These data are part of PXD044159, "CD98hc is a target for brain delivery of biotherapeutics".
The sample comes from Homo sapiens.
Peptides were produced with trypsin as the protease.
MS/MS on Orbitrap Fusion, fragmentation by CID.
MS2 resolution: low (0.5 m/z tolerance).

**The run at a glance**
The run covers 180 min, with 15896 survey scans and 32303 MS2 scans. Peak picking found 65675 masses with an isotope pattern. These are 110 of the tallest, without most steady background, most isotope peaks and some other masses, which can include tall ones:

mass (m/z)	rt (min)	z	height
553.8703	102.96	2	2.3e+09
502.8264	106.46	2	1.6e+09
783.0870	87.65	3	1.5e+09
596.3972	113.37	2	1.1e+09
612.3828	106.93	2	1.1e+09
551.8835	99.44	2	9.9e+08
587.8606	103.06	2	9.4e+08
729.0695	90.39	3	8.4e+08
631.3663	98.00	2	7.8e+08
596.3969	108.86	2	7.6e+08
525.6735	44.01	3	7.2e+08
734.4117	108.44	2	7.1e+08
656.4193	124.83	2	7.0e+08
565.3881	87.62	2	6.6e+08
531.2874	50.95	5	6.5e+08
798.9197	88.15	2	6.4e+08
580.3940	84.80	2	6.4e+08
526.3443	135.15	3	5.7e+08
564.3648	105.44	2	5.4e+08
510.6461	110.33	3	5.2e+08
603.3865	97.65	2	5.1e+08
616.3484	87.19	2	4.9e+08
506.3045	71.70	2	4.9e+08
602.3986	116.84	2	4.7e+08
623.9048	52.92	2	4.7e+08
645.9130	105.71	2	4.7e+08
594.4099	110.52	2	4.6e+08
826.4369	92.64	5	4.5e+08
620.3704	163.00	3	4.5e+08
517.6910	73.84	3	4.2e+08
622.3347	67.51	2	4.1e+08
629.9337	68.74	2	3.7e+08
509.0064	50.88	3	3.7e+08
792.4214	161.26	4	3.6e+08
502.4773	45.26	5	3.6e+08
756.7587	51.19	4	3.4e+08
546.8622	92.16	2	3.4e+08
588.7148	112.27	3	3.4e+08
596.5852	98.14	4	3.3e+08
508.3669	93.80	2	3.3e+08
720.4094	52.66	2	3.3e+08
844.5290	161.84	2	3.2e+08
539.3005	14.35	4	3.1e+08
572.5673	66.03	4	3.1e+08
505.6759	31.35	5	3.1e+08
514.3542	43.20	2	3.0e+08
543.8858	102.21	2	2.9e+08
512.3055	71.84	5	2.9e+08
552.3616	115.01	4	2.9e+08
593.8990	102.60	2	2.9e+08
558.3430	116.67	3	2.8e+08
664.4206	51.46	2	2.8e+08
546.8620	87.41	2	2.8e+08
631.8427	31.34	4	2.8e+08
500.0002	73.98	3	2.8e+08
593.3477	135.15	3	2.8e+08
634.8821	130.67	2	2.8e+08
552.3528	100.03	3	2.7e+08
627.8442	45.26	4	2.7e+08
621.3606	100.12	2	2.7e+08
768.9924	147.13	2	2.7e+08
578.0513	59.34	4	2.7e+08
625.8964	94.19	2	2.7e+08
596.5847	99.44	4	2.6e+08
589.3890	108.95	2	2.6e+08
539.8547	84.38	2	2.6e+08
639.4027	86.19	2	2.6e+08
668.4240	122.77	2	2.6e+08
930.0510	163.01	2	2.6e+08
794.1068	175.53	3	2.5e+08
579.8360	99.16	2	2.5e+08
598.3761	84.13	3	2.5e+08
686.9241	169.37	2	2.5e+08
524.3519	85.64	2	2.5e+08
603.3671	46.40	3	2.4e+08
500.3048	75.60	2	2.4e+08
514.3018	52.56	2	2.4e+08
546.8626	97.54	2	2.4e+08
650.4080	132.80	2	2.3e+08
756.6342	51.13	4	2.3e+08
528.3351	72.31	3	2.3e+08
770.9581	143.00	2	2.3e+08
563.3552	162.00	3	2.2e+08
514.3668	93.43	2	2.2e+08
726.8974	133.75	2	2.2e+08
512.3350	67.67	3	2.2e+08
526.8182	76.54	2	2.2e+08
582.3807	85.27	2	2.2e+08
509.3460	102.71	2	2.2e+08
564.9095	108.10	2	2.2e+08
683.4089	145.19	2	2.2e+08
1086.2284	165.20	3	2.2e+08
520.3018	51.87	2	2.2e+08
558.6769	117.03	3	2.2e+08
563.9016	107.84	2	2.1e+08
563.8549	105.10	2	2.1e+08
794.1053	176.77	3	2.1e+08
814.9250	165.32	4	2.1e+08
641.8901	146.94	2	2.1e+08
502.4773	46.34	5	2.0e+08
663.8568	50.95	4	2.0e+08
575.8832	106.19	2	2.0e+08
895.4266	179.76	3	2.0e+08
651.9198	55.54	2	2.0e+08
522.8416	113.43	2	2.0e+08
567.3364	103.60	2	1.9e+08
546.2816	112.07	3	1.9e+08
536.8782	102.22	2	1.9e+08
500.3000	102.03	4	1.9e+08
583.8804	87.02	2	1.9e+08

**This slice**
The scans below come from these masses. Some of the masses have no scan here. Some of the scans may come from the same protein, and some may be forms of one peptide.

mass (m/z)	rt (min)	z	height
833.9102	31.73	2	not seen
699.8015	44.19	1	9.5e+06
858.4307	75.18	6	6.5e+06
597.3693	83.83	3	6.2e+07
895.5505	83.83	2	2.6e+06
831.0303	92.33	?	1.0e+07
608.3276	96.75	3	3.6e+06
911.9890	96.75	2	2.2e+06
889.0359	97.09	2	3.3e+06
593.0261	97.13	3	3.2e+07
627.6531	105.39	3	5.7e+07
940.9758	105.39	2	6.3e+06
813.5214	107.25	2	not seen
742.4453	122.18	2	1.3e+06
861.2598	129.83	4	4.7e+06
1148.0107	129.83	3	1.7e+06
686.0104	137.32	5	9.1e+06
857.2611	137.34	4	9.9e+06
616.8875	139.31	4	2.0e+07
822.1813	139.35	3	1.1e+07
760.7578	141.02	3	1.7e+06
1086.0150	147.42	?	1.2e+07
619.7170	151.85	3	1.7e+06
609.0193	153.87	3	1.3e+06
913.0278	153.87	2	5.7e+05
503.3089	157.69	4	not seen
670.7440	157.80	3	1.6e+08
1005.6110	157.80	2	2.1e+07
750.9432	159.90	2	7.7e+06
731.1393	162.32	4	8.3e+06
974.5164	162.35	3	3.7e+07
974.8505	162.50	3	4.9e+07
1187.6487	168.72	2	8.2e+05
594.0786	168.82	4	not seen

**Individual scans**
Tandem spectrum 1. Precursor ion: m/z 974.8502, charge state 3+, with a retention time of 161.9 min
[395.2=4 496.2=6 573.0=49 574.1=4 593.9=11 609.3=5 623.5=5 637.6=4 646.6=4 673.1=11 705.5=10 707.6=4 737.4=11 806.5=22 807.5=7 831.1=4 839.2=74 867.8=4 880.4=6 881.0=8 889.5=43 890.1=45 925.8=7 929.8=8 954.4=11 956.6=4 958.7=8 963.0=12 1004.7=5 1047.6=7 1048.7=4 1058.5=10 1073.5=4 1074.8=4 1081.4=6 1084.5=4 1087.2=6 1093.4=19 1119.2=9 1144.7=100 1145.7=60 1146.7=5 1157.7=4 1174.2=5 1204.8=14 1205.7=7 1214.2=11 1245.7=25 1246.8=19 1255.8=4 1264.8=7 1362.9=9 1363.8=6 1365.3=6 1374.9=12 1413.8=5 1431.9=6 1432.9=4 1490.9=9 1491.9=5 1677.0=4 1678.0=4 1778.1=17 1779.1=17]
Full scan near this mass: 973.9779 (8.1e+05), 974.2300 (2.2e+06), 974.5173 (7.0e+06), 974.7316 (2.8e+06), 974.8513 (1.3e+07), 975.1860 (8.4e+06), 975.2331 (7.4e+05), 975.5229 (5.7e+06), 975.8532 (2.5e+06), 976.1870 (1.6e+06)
Interpreted peaks: 395.2 [y3], 496.2 [y4], 573.0 [y10++], 609.3 [y5], 623.5 [y11++], 705.5 [b4], 737.4 [y6], 806.5 [b5], 839.2 [b13++], 881.0 [b14-H2O++], 890.1 [b14++], 929.8 [b15-H2O++], 1004.7 [b7], 1047.6 [y9], 1048.7 [y9 M+1], 1093.4 [b18++], 1144.7 [y10], 1145.7 [y10 M+1], 1157.7 [b19++], 1204.8 [b9], 1205.7 [b9 M+1], 1214.2 [b20++ or y22-H2O++], 1245.7 [y11], 1246.8 [y11 M+1], 1255.8 [b21-H2O++], 1362.9 [b11], 1363.8 [b11 M+1], 1374.9 [b23++], 1413.8 [y12-H2O], 1431.9 [y12], 1432.9 [y12 M+1], 1491.9 [b12], 1678.0 [b13]
Interpretation: (tmt)-FTQVTPTSLSAQ(deam)WTPPNVQLTGYR
Assignment confidence: low
Other contenders: (tmt)-FTQVTPTSLSAQWTPPNVQLTGYR at M+1 (low)
A deamidated peptide is hard to tell from a heavier isotope of the unmodified one.

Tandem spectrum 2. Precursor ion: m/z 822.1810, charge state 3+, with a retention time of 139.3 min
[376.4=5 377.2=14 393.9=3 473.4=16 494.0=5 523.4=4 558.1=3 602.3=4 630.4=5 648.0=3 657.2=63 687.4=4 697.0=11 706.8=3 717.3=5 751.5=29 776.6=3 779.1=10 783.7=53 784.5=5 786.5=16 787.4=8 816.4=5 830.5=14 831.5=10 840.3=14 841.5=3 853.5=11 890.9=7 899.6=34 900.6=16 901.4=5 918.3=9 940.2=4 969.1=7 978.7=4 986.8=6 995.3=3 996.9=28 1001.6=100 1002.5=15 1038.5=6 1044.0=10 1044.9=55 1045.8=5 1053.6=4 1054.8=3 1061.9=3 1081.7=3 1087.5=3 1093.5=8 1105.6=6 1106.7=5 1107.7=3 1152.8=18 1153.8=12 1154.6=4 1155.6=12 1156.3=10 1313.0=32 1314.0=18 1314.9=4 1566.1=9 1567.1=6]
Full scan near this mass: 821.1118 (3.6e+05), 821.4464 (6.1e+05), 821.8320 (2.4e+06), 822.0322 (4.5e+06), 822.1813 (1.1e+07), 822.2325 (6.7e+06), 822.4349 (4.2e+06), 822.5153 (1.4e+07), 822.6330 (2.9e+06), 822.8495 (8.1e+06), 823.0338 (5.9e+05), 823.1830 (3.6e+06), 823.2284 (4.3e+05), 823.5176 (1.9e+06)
Interpreted peaks: 376.4 [y1], 377.2 [b1], 473.4 [y2], 494.0 [y5++], 558.1 [y7++], 630.4 [b4], 648.0 [y9-H2O++], 657.2 [y9++], 687.4 [b5], 697.0 [y18+++], 706.8 [y10++], 783.7 [y12++], 786.5 [b6], 787.4 [b6 M+1], 816.4 [p-H2O+++], 830.5 [y3], 840.3 [y13++], 899.6 [b7], 900.6 [b7 M+1], 918.3 [y15++], 978.7 [b8-H2O], 986.8 [y5], 1044.9 [y18++], 1053.6 [b9], 1054.8 [b9 M+1], 1152.8 [b10], 1153.8 [b10 M+1], 1313.0 [y9], 1314.0 [y9 M+1], 1566.1 [y12], 1567.1 [y12 M+1]
Interpretation: (tmt)-FPGVGVLPGVPTGAGVK(tmt)PK(tmt)
Assignment confidence: high
Other contenders: none in contention

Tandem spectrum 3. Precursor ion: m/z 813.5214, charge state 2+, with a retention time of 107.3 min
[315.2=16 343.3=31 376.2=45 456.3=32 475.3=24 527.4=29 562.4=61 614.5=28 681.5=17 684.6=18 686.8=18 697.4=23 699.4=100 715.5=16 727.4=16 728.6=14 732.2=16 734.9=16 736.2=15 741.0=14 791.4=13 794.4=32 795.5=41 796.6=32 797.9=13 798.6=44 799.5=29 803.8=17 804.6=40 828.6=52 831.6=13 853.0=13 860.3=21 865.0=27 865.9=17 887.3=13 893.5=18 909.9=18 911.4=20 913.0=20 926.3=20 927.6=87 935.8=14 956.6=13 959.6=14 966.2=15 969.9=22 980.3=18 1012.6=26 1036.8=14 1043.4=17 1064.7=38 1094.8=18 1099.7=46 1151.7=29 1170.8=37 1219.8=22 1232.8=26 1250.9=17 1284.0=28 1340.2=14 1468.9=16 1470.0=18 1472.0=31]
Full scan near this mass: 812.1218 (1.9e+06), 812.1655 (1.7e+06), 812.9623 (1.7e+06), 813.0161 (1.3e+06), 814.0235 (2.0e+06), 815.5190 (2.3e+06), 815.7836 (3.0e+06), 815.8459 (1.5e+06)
Interpreted peaks: 315.2 [a1], 343.3 [b1], 376.2 [y1], 456.3 [b2 or y6++], 475.3 [y2], 527.4 [b3], 562.4 [y3], 614.5 [b4], 681.5 [y4-H2O], 699.4 [y4], 715.5 [b5], 798.6 [y5], 799.5 [y5 M+1], 804.6 [p-H2O++], 828.6 [b6], 927.6 [b7], 1012.6 [y7], 1064.7 [b8], 1099.7 [y8], 1151.7 [b9], 1170.8 [y9], 1232.8 [b10-H2O], 1250.9 [b10]
Interpretation: (tmt)-LLASTLVHSVK(tmt)
Assignment confidence: high
Other contenders: none in contention

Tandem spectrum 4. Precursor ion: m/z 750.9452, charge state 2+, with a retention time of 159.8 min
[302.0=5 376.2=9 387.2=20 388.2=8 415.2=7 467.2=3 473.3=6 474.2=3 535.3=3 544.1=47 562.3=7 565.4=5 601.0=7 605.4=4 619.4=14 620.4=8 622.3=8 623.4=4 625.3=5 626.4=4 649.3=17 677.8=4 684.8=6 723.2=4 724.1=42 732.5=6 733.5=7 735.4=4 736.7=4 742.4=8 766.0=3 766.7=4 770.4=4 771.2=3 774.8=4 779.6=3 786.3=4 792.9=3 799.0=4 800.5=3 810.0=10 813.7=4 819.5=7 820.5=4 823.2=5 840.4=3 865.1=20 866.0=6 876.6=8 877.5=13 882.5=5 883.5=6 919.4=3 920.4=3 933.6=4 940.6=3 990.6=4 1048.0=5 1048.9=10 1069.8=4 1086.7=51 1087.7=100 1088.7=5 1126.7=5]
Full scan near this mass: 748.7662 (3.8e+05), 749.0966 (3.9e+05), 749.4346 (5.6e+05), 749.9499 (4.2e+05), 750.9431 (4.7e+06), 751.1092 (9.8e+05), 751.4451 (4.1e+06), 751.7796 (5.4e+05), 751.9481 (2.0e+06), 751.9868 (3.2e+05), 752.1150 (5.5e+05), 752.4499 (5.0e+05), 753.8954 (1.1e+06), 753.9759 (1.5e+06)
Interpreted peaks: 376.2 [y1], 387.2 [a4], 415.2 [b4], 544.1 [y8++], 562.3 [y2], 619.4 [y3], 625.3 [b6], 649.3 [y10++], 732.5 [y4], 819.5 [y5], 820.5 [y5 M+1], 876.6 [y6], 882.5 [b9], 1086.7 [y8]
Interpretation: FGPIPLGSLGWK(tmt)
Assignment confidence: high
Other contenders: none in contention

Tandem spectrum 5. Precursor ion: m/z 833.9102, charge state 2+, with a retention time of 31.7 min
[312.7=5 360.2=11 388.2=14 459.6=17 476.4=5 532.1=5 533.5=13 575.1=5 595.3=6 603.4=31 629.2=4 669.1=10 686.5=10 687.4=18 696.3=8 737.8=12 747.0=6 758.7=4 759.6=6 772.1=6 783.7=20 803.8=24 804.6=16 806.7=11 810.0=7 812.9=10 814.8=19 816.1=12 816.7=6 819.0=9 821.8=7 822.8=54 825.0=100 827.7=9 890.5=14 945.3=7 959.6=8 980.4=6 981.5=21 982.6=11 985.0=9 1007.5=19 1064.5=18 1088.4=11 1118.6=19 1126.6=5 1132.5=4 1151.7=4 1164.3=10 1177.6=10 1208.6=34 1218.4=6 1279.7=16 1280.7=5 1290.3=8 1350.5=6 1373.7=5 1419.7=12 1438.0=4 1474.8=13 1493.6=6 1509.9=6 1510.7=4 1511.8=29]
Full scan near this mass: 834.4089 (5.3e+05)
Interpreted peaks: 360.2 [a2], 388.2 [b2], 603.4 [b5], 686.5 [y5], 747.0 [b13++], 825.0 [p-H2O++], 890.5 [y7], 959.6 [y8-H2O], 981.5 [b9], 982.6 [b9 M+1], 1064.5 [y9], 1118.6 [b10], 1151.7 [y10], 1177.6 [a11], 1208.6 [y11], 1279.7 [y12], 1280.7 [y12 M+1], 1350.5 [y13], 1373.7 [b12-H2O], 1474.8 [b13-H2O]
Interpretation: (tmt)-SAAGSSSGFHSWTR
Assignment confidence: high
Other contenders: none in contention

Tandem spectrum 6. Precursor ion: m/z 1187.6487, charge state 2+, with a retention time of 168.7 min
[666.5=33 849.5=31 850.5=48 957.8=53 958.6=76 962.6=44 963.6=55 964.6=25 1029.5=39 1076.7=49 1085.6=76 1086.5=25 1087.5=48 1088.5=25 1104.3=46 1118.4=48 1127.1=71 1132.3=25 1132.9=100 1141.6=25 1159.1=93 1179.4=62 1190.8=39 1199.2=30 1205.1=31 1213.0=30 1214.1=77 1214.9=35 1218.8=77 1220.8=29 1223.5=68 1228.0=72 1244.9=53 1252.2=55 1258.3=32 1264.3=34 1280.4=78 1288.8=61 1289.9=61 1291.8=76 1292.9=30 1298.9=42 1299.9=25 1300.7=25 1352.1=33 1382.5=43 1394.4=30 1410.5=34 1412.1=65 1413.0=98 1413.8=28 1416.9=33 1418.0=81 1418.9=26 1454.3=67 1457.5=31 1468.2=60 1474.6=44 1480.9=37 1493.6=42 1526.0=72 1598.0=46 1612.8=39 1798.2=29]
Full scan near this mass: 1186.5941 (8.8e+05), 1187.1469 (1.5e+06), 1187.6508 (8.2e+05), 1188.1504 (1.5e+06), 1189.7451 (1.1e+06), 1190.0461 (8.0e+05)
Interpreted peaks: 666.5 [b4], 850.5 [b6], 957.8 [y10], 963.6 [b7], 964.6 [b7 M+1], 1076.7 [b8], 1085.6 [y12], 1086.5 [y12 M+1], 1190.8 [b9], 1289.9 [b10], 1298.9 [y14], 1299.9 [y14 M+1], 1418.0 [b12], 1418.9 [b12 M+1]
Interpretation: (tmt)-SN(deam)FSLAILNVGAPAAGMNAAVR
Assignment confidence: low
Other contenders: none in contention

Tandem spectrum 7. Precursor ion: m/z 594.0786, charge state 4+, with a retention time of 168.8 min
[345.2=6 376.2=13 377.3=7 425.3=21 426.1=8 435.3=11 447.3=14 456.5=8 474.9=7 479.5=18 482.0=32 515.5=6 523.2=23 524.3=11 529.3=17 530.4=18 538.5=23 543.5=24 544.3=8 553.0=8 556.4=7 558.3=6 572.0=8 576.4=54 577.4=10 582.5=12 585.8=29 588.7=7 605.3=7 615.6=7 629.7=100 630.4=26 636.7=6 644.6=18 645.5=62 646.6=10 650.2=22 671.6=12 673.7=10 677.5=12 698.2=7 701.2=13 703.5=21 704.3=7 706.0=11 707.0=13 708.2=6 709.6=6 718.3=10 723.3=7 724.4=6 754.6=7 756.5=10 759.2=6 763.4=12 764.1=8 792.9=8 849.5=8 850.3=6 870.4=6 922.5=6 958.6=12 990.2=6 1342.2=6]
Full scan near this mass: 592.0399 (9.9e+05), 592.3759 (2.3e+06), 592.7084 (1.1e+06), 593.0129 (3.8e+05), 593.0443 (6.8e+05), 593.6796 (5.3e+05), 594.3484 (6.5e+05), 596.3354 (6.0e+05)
Interpreted peaks: 345.2 [y3], 425.3 [b6++], 479.5 [y10++], 482.0 [b7++], 530.4 [y5], 538.5 [b8++], 543.5 [y12++], 650.2 [y14++], 673.7 [b11++], 718.3 [y7], 763.4 [y16++], 792.9 [b14++], 849.5 [b6], 922.5 [b17++]
Interpretation: (tmt)-SNFSLAILNVGAPAAGMNAAVR
Assignment confidence: fairly high
Other contenders: none in contention

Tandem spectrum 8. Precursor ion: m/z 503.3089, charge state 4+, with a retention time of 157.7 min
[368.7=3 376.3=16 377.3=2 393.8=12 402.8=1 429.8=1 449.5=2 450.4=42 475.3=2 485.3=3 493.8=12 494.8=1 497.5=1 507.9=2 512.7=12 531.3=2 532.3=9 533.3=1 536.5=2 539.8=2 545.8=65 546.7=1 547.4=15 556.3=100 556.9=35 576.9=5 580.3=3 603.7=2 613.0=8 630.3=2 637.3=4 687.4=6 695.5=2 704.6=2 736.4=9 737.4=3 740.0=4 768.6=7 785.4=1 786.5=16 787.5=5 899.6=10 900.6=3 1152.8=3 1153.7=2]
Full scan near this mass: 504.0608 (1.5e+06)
Against scan 2, the neutral mass is about 454.31 Da lighter. Shared peaks include scan 2's b5, b6, b7, b10 and y1. Moved by the same mass, divided by the ion's charge: scan 2's y5 to 532.3 (y3 here), y12++ to 556.3 (y10++ here), y13++ to 613.0 (y11++ here).
Interpreted peaks: 376.3 [y1], 393.8 [b6++], 450.4 [b7++], 507.9 [y9++], 531.3 [b3], 532.3 [y3], 533.3 [y3 M+1], 547.4 [y10-H2O++], 556.3 [y10++], 576.9 [b10++], 613.0 [y11++], 687.4 [b5], 704.6 [b13++], 740.0 [b14++], 786.5 [b6], 787.5 [b6 M+1], 899.6 [b7], 900.6 [b7 M+1], 1152.8 [b10], 1153.7 [b10 M+1]
Interpretation: (tmt)-FPGVGVLPGVPTGAGVK(tmt)
Assignment confidence: high
Other contenders: none in contention

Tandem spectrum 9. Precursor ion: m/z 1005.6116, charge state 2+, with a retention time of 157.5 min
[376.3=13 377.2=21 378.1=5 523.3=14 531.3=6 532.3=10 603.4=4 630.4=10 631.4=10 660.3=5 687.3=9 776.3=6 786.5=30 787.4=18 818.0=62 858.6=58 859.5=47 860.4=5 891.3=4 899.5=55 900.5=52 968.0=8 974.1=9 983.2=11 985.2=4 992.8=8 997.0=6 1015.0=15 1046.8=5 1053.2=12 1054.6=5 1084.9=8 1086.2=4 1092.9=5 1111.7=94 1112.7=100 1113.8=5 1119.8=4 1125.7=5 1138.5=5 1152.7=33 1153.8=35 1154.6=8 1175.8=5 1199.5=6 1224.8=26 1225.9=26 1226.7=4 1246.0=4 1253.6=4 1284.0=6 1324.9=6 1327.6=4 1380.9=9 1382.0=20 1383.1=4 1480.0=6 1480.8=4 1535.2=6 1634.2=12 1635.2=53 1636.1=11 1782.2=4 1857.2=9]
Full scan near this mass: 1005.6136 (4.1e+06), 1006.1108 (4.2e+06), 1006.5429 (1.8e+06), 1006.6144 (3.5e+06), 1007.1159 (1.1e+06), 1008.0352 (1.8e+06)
The same neutral mass as scan 8, in a different charge state and at about the same time. Shared peaks include that scan's b3, b5, b6, b7, b10, y1 and y3.
Interpreted peaks: 376.3 [y1], 377.2 [b1], 378.1 [b1 M+1], 531.3 [b3], 532.3 [y3], 603.4 [y4], 630.4 [b4], 660.3 [y5], 687.3 [b5], 786.5 [b6], 787.4 [b6 M+1], 818.0 [y16++], 858.6 [y7], 899.5 [b7], 1111.7 [y10], 1152.7 [b10], 1224.8 [y11], 1380.9 [y13], 1480.0 [y14], 1480.8 [y14 M+1], 1634.2 [y16], 1635.2 [b16], 1636.1 [b16 M+1]
Interpretation: (tmt)-FPGVGVLPGVPTGAGVK(tmt)
Assignment confidence: high
Other contenders: none in contention

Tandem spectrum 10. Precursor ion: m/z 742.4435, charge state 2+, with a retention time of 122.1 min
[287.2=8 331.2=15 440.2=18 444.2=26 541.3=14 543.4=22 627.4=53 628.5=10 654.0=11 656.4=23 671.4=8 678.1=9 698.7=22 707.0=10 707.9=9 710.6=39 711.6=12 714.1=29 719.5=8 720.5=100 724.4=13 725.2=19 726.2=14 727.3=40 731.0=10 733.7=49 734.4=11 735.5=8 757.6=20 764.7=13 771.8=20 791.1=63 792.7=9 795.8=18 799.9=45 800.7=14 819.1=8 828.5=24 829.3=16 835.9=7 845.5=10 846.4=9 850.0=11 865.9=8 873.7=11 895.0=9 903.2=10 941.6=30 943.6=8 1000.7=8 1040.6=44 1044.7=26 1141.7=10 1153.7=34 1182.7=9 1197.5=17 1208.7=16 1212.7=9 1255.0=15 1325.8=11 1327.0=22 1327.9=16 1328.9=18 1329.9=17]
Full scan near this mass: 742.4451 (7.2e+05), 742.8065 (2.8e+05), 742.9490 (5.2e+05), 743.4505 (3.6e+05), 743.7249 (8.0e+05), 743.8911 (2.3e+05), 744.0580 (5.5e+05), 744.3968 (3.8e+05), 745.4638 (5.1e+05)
Interpreted peaks: 331.2 [b1], 440.2 [y4], 444.2 [b2], 541.3 [y5], 543.4 [b3], 656.4 [b4], 727.3 [y6], 733.7 [p-H2O++], 757.6 [b5], 828.5 [y7], 829.3 [y7 M+1], 941.6 [y8], 943.6 [b6], 1040.6 [y9], 1044.7 [b7], 1141.7 [b8], 1153.7 [y10], 1212.7 [b9]
Interpretation: (tmt)-TIVITWTPAPR
Assignment confidence: high
Other contenders: none in contention

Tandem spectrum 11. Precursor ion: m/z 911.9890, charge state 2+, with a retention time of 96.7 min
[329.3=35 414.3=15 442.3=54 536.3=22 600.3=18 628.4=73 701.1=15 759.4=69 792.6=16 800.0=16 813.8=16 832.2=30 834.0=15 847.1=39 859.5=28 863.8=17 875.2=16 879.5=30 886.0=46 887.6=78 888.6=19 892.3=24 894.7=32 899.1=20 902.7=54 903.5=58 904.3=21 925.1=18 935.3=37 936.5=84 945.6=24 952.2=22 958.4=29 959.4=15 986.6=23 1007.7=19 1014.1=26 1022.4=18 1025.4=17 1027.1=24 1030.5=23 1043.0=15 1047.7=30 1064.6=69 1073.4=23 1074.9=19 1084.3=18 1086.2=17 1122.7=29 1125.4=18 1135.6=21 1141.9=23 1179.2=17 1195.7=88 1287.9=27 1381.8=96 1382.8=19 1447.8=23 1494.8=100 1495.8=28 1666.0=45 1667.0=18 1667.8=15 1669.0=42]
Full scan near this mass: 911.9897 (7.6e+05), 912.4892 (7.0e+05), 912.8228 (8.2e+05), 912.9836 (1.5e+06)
Interpreted peaks: 329.3 [b1], 414.3 [a2], 442.3 [b2], 536.3 [y2], 600.3 [a3], 628.4 [b3], 759.4 [b4], 792.6 [y4], 879.5 [y5], 887.6 [b5], 888.6 [b5 M+1], 902.7 [p-H2O++], 936.5 [y6], 1064.6 [y7], 1195.7 [y8], 1381.8 [y9], 1382.8 [y9 M+1], 1447.8 [b10], 1494.8 [y10], 1495.8 [y10 M+1]
Interpretation: (tmt)-VLWMQGSQQC(cam)K(tmt)
Assignment confidence: high
Other contenders: none in contention

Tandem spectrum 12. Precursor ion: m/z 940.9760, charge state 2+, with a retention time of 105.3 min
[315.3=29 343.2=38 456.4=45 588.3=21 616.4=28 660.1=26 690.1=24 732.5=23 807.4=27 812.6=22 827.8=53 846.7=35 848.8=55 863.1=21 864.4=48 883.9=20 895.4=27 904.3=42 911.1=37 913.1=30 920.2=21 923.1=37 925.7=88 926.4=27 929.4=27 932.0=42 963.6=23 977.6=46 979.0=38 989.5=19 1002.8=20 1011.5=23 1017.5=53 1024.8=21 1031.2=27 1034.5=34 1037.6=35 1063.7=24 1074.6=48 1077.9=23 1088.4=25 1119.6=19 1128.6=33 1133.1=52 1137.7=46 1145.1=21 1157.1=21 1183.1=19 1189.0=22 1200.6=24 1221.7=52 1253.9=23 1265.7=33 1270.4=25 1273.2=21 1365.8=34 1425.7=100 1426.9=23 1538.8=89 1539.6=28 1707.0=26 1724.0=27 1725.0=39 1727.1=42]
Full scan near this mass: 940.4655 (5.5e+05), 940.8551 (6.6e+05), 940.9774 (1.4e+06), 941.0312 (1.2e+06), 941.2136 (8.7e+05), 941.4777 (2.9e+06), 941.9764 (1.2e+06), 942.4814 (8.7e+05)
Interpreted peaks: 315.3 [a1], 343.2 [b1], 456.4 [b2], 588.3 [a3], 616.4 [b3], 807.4 [y7], 864.4 [y8], 932.0 [p-H2O++], 977.6 [y9], 989.5 [a6], 1017.5 [b6], 1074.6 [b7], 1119.6 [y10-H2O], 1137.7 [y10], 1221.7 [b8], 1265.7 [y11], 1365.8 [b10], 1425.7 [y12], 1426.9 [y12 M+1], 1538.8 [y13], 1707.0 [b13]
Interpretation: (tmt)-LLC(cam)QC(cam)LGFGSGHFR
Assignment confidence: high
Other contenders: none in contention

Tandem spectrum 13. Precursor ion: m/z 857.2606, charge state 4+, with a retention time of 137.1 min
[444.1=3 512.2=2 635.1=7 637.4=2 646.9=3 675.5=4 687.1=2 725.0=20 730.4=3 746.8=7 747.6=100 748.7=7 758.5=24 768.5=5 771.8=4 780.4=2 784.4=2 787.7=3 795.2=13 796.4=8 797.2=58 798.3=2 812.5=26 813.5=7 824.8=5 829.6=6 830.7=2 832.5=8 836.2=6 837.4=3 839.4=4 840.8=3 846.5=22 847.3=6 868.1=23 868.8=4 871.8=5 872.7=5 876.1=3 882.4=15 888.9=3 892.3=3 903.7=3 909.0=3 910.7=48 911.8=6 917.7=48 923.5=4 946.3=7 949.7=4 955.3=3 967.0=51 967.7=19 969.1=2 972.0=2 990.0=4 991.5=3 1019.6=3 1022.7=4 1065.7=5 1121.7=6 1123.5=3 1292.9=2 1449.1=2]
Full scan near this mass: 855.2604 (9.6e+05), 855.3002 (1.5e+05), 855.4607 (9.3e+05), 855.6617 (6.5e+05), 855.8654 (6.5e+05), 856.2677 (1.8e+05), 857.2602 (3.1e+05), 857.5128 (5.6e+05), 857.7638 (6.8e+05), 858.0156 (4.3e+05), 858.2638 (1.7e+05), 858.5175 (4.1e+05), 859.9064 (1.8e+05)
Interpreted peaks: 725.0 [b16++], 747.6 [y11++], 768.5 [b17++], 795.2 [b18-H2O++], 797.2 [y12++], 812.5 [b8], 813.5 [b8 M+1], 832.5 [b19++], 846.5 [y13++], 868.1 [b20++], 882.4 [y14++], 910.7 [y15++], 917.7 [b21++], 946.3 [y16++], 967.0 [b22++], 1065.7 [b11], 1292.9 [b14]
Interpretation: (tmt)-AGAGLGGVPGVGGLGVSAGAVVPQPGAGVK(tmt)PGK(tmt)
Assignment confidence: fairly high
Other contenders: none in contention

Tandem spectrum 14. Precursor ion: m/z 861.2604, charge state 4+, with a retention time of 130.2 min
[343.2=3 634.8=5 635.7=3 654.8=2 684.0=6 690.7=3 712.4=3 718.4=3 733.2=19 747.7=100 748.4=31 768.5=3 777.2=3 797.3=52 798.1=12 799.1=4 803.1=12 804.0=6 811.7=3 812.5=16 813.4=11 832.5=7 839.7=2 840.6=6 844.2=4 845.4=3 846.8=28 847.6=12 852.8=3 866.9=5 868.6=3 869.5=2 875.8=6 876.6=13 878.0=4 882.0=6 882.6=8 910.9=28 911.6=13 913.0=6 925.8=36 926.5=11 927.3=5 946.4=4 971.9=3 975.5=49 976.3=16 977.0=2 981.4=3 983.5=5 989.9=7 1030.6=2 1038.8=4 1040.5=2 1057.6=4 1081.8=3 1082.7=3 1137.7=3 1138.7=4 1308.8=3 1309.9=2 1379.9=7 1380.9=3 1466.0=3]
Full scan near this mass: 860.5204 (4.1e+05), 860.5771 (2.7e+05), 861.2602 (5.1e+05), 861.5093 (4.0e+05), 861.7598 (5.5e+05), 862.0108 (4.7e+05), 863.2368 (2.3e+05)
Interpreted peaks: 733.2 [b16++], 747.7 [y11++], 797.3 [y12++], 803.1 [b18-H2O++], 812.5 [b8], 813.4 [b8 M+1], 840.6 [b19++], 846.8 [y13++], 910.9 [y26+++ or y15++], 925.8 [b21++], 946.4 [y16++], 975.5 [b22++], 989.9 [y17++], 1081.8 [b11], 1138.7 [b12], 1308.8 [b14], 1309.9 [b14 M+1], 1379.9 [y10-NH3], 1380.9 [y10-NH3 M+1]
Interpretation: (tmt)-AGAGLGGVP(ox)GVGGLGVSAGAVVPQPGAGVK(tmt)PGK(tmt)
Assignment confidence: very low
Other contenders: none in contention

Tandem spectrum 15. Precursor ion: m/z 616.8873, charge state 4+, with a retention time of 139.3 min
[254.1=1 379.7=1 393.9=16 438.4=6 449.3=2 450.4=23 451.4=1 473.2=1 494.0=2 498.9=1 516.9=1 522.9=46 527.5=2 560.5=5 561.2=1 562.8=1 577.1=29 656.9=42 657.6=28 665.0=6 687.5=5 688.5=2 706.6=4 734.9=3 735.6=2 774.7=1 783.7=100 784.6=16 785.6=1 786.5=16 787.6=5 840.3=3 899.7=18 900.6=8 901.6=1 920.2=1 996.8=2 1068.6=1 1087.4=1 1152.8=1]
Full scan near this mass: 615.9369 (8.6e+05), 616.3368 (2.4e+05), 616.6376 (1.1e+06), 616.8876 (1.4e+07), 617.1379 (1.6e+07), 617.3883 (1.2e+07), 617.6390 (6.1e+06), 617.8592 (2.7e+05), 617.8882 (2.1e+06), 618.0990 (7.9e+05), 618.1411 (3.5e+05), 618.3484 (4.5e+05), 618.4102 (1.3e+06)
The same neutral mass as scan 2, at another charge and at about the same time. Shared peaks include that scan's b5, b6, b7, b10, y9++, y10++, y12++ and y13++.
Interpreted peaks: 393.9 [b6++], 438.4 [y9+++], 450.4 [b7++], 522.9 [y12+++], 527.5 [b9++], 560.5 [y13+++], 577.1 [b10++], 656.9 [y9++], 687.5 [b5], 688.5 [b5 M+1], 706.6 [y10++], 734.9 [y11++], 783.7 [y12++], 786.5 [b6], 787.6 [b6 M+1], 840.3 [y13++], 899.7 [b7], 900.6 [b7 M+1], 1152.8 [b10]
Interpretation: (tmt)-FPGVGVLPGVPTGAGVK(tmt)PK(tmt)
Assignment confidence: fairly high
Other contenders: none in contention

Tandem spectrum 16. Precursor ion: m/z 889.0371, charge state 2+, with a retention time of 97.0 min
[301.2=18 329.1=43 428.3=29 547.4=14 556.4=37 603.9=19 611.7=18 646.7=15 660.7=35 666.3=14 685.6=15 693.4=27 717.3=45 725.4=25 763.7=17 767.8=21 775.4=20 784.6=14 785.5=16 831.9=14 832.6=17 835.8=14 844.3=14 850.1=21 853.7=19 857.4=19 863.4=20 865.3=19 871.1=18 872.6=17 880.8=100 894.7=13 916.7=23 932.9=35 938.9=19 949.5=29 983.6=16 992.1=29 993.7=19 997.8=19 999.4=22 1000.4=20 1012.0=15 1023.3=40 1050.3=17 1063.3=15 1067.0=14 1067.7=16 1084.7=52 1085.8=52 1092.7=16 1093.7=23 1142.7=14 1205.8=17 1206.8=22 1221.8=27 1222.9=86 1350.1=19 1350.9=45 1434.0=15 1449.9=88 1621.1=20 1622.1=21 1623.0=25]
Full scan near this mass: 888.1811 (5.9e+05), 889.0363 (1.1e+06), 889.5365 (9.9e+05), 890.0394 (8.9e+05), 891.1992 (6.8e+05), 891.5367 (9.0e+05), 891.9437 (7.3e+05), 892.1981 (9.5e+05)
Interpreted peaks: 301.2 [a1], 329.1 [b1], 428.3 [b2], 556.4 [b3], 685.6 [y6], 693.4 [b4], 784.6 [y7], 1084.7 [y10], 1092.7 [b8], 1205.8 [b9], 1221.8 [y11]
Interpretation: (tmt)-VVQHSNVVINLIGR
Assignment confidence: high
Other contenders: none in contention

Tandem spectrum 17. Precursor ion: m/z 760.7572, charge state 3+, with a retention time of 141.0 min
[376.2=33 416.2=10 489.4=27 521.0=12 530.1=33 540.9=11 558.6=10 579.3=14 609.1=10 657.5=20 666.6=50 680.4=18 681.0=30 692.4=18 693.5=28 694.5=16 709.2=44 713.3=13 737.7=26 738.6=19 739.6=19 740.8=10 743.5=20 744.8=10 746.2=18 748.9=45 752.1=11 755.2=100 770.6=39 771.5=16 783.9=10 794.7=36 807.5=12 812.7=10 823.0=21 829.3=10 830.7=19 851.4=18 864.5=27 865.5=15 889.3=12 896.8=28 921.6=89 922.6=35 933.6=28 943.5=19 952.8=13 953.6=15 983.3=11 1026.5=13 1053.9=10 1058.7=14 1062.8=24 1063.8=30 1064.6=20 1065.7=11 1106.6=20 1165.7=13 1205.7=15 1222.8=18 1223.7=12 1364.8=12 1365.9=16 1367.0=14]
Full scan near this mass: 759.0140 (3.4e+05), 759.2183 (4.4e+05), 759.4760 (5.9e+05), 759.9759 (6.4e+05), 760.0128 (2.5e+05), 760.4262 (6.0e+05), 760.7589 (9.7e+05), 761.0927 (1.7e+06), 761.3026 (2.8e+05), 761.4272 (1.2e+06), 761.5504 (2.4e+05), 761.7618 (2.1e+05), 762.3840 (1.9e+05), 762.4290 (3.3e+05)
Interpreted peaks: 376.2 [y1], 489.4 [y2], 530.1 [y8++], 558.6 [y9++], 609.1 [y10++], 657.5 [b4], 680.4 [b10++], 693.5 [y4], 694.5 [y4 M+1], 709.2 [b11++], 737.7 [b12++], 770.6 [b5], 771.5 [b5 M+1], 794.7 [b13++], 807.5 [y5], 812.7 [y13++], 823.0 [b14++], 864.5 [y6], 865.5 [y6 M+1], 896.8 [b15++], 921.6 [y7], 922.6 [y7 M+1], 933.6 [b6], 1058.7 [y8], 1165.7 [b8], 1222.8 [b9], 1223.7 [b9 M+1]
Interpretation: (tmt)-SNILIYMTGHGGNGFLK(tmt)
Assignment confidence: high
Other contenders: none in contention

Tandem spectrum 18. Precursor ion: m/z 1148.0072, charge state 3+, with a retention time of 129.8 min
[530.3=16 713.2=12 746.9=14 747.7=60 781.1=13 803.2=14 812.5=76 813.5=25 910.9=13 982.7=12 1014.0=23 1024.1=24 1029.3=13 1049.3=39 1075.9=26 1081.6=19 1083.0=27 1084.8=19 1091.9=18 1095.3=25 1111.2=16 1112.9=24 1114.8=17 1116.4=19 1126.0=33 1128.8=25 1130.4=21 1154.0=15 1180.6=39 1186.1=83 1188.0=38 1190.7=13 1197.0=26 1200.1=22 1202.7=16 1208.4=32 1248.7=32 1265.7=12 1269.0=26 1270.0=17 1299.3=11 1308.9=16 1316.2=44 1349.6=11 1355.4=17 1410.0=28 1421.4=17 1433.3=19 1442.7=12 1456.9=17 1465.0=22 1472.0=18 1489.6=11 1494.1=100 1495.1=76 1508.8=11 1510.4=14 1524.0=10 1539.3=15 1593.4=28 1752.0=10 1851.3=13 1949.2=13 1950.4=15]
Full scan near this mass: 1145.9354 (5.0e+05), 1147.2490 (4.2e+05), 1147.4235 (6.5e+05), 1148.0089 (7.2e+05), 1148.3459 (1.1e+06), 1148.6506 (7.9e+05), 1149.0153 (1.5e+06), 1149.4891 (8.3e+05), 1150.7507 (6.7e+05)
Interpreted peaks: 747.7 [y11++], 803.2 [b18-H2O++], 910.9 [y15++ or y26+++], 982.7 [b10], 1029.3 [y31+++], 1081.6 [b11], 1114.8 [y7], 1269.0 [y9], 1270.0 [y9 M+1], 1308.9 [b14], 1316.2 [y25++], 1456.9 [b30++], 1465.0 [b16], 1494.1 [y11], 1495.1 [y11 M+1], 1949.2 [b22]
Interpretation: (tmt)-AGAGLGGVP(ox)GVGGLGVSAGAVVPQPGAGVK(tmt)PGK(tmt)
Assignment confidence: low
Other contenders: none in contention

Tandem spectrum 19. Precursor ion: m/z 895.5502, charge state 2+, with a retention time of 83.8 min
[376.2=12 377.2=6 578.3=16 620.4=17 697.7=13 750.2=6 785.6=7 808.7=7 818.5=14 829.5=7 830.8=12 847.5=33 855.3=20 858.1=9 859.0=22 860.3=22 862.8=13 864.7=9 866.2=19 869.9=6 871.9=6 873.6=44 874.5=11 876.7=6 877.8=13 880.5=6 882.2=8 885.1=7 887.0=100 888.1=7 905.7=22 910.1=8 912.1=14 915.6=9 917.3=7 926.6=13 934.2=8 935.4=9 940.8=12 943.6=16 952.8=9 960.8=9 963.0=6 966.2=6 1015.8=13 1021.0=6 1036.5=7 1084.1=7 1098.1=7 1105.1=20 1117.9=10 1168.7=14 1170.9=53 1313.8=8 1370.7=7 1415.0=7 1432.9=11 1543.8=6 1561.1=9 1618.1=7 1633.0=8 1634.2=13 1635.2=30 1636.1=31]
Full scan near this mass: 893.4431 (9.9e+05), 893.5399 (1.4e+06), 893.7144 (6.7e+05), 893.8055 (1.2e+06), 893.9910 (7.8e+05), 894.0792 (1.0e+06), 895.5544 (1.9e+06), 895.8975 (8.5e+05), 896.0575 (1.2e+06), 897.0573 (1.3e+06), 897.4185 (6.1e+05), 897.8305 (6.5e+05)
Interpreted peaks: 376.2 [y1], 578.3 [y3], 620.4 [b3], 829.5 [y6-H2O], 847.5 [y6], 887.0 [p-H2O++], 915.6 [a6], 926.6 [b6-NH3], 943.6 [b6], 960.8 [y7], 1170.9 [y9], 1313.8 [b10], 1415.0 [b11]
Interpretation: (tmt)-FSRPLLPATTTK(tmt)
Assignment confidence: high
Other contenders: none in contention

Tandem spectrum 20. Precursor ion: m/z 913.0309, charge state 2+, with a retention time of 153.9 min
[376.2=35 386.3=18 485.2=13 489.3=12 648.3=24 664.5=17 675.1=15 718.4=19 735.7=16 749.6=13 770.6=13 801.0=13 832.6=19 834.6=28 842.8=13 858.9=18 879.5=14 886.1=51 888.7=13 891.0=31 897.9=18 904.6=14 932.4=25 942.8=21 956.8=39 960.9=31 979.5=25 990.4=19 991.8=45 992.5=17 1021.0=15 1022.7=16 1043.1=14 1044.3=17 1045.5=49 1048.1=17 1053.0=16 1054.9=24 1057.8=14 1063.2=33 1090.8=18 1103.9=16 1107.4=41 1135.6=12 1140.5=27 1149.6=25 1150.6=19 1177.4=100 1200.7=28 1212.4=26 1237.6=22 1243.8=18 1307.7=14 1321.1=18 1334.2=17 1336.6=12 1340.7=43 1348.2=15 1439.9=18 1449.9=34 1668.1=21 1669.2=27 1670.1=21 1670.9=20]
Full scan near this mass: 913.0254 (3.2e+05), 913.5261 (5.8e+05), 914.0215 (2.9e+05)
Interpreted peaks: 376.2 [y1], 386.3 [b2], 485.2 [b3], 489.3 [y2], 648.3 [b4], 834.6 [b6], 991.8 [y6], 1022.7 [b8], 1090.8 [y7], 1177.4 [y8], 1336.6 [b10], 1340.7 [y9], 1439.9 [y10], 1449.9 [b11]
Interpretation: (tmt)-GVVYSVGMQWLK(tmt)
Assignment confidence: fairly high
Other contenders: none in contention

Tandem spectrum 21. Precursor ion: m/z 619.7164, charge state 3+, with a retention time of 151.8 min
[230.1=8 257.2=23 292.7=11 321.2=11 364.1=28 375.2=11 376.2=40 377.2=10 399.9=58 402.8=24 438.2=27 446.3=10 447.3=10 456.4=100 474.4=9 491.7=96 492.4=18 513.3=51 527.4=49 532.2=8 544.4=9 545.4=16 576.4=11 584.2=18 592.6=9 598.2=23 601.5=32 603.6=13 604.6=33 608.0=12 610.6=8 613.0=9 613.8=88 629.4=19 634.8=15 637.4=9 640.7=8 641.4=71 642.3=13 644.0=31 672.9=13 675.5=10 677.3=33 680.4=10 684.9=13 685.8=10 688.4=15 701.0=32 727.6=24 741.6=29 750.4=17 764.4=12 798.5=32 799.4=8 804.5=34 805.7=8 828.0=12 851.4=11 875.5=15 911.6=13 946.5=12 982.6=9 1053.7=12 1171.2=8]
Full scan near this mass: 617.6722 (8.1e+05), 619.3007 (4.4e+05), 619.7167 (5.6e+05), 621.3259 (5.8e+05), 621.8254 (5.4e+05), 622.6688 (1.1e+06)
Interpreted peaks: 257.2 [y2++], 292.7 [y3++], 321.2 [y4++], 376.2 [y1], 377.2 [y1 M+1], 399.9 [b6++], 402.8 [y5++], 438.2 [y6++], 456.4 [b7++], 491.7 [b8++], 513.3 [y2], 527.4 [b9++], 613.8 [p-H2O+++], 637.4 [b11++], 641.4 [y4], 642.3 [y4 M+1], 672.9 [b12++], 727.6 [b5], 741.6 [b13++], 798.5 [b6], 799.4 [b6 M+1], 804.5 [y5], 805.7 [y5 M+1], 875.5 [y6], 911.6 [b7], 946.5 [y7], 982.6 [b8], 1053.7 [b9]
Interpretation: (tmt)-TAVLLALAAYGAHK(tmt)
Assignment confidence: high
Other contenders: none in contention

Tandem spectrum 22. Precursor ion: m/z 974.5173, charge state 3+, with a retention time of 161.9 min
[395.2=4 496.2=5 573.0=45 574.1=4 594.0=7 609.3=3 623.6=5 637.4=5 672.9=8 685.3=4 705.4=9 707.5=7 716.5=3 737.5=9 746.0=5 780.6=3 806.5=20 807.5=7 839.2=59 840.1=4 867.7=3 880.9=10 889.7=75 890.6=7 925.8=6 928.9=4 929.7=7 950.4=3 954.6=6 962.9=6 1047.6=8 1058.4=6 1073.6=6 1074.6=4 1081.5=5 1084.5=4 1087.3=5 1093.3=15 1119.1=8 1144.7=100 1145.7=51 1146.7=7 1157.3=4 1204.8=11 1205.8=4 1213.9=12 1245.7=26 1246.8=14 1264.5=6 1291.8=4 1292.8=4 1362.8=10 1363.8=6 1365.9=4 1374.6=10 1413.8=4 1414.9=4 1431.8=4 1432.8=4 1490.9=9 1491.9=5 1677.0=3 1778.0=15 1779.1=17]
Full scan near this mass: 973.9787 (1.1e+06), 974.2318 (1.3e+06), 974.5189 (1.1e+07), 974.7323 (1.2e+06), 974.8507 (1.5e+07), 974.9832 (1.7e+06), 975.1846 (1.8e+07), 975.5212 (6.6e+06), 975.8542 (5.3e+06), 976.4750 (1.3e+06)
Interpreted peaks: 395.2 [y3], 496.2 [y4], 573.0 [y10++], 609.3 [y5], 705.4 [b4], 707.5 [y12-H2O++], 716.5 [y12++], 737.5 [y6], 746.0 [b12++], 780.6 [y13++], 806.5 [b5], 807.5 [b5 M+1], 839.2 [b13++], 880.9 [b14-H2O++ or b14-NH3++], 889.7 [b14++], 1047.6 [y9], 1073.6 [b8-H2O], 1093.3 [b18++], 1144.7 [y10], 1145.7 [y10 M+1], 1157.3 [b19++], 1204.8 [b9 or b20-H2O++], 1213.9 [b20++ or y22-H2O++], 1245.7 [y11], 1246.8 [y11 M+1], 1291.8 [b10], 1362.8 [b11], 1363.8 [b11 M+1], 1374.6 [b23++], 1431.8 [y12], 1432.8 [y12 M+1], 1490.9 [b12], 1491.9 [b12 M+1], 1677.0 [b13], 1778.0 [b14], 1779.1 [b14 M+1]
Interpretation: (tmt)-FTQVTPTSLSAQWTPPNVQLTGYR
Assignment confidence: high
Other contenders: none in contention

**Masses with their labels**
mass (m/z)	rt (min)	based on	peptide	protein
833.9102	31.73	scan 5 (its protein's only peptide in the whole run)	(tmt)-SAAGSSSGFHSWTR	NEFH (rests on one peptide)
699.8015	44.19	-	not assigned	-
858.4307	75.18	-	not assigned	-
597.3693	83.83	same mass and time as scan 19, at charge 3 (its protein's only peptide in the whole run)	(tmt)-FSRPLLPATTTK(tmt)	PSD3 (rests on one peptide)
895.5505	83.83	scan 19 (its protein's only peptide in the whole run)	(tmt)-FSRPLLPATTTK(tmt)	PSD3 (rests on one peptide)
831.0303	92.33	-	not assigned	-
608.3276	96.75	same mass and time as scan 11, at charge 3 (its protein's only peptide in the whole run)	(tmt)-VLWMQGSQQC(cam)K(tmt)	TXNIP (rests on one peptide)
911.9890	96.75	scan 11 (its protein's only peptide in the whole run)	(tmt)-VLWMQGSQQC(cam)K(tmt)	TXNIP (rests on one peptide)
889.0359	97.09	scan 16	(tmt)-VVQHSNVVINLIGR	NDUFA9
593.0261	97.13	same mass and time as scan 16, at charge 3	(tmt)-VVQHSNVVINLIGR	NDUFA9
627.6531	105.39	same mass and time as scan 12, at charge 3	(tmt)-LLC(cam)QC(cam)LGFGSGHFR	FN1
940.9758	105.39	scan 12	(tmt)-LLC(cam)QC(cam)LGFGSGHFR	FN1
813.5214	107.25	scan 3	(tmt)-LLASTLVHSVK(tmt)	BCLAF1
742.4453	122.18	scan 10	(tmt)-TIVITWTPAPR	FN1
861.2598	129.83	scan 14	(tmt)-AGAGLGGVP(ox)GVGGLGVSAGAVVPQPGAGVK(tmt)PGK(tmt) (only a guess)	ELN, if the peptide is right
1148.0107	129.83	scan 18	(tmt)-AGAGLGGVP(ox)GVGGLGVSAGAVVPQPGAGVK(tmt)PGK(tmt) (only a guess)	ELN, if the peptide is right
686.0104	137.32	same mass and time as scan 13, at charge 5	(tmt)-AGAGLGGVPGVGGLGVSAGAVVPQPGAGVK(tmt)PGK(tmt)	ELN
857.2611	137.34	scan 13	(tmt)-AGAGLGGVPGVGGLGVSAGAVVPQPGAGVK(tmt)PGK(tmt)	ELN
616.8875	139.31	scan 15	(tmt)-FPGVGVLPGVPTGAGVK(tmt)PK(tmt)	ELN
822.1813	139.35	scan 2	(tmt)-FPGVGVLPGVPTGAGVK(tmt)PK(tmt)	ELN
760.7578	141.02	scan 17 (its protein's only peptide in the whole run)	(tmt)-SNILIYMTGHGGNGFLK(tmt)	PIGK (rests on one peptide)
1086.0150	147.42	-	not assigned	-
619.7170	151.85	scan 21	(tmt)-TAVLLALAAYGAHK(tmt)	ABCD1
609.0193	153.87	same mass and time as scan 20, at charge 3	(tmt)-GVVYSVGMQWLK(tmt)	FN1
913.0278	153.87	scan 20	(tmt)-GVVYSVGMQWLK(tmt)	FN1
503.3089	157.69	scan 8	(tmt)-FPGVGVLPGVPTGAGVK(tmt)	ELN
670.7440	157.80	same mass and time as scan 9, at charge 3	(tmt)-FPGVGVLPGVPTGAGVK(tmt)	ELN
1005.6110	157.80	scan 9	(tmt)-FPGVGVLPGVPTGAGVK(tmt)	ELN
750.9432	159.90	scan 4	FGPIPLGSLGWK(tmt)	NDUFA9
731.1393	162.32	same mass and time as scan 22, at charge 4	(tmt)-FTQVTPTSLSAQWTPPNVQLTGYR	FN1
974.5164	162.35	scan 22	(tmt)-FTQVTPTSLSAQWTPPNVQLTGYR	FN1
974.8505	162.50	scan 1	(tmt)-FTQVTPTSLSAQ(deam)WTPPNVQLTGYR (only a guess)	FN1, if the peptide is right
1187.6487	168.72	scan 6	(tmt)-SN(deam)FSLAILNVGAPAAGMNAAVR (only a guess)	PFKL, if the peptide is right
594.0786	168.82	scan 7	(tmt)-SNFSLAILNVGAPAAGMNAAVR	PFKL

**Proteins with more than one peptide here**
- Scans 2, 8, 9, 13 and 15: 3 peptides of Elastin (ELN, P15502). These scans cover residues 108-140 and 160-178 of its 786 residues. Scans 14 and 18 may belong here too.
- Scans 4 and 16: 2 peptides of NADH dehydrogenase [ubiquinone] 1 alpha subcomplex subunit 9, mitochondrial (NDUFA9, Q16795). These scans cover residues 119-132 and 223-234 of its 377 residues.
- Scans 10, 12, 20 and 22: 4 peptides of Fibronectin (FN1, P02751). These scans cover residues 313-324, 1102-1112, 1821-1844 and 2322-2335 of its 2477 residues. Scan 1 may belong here too.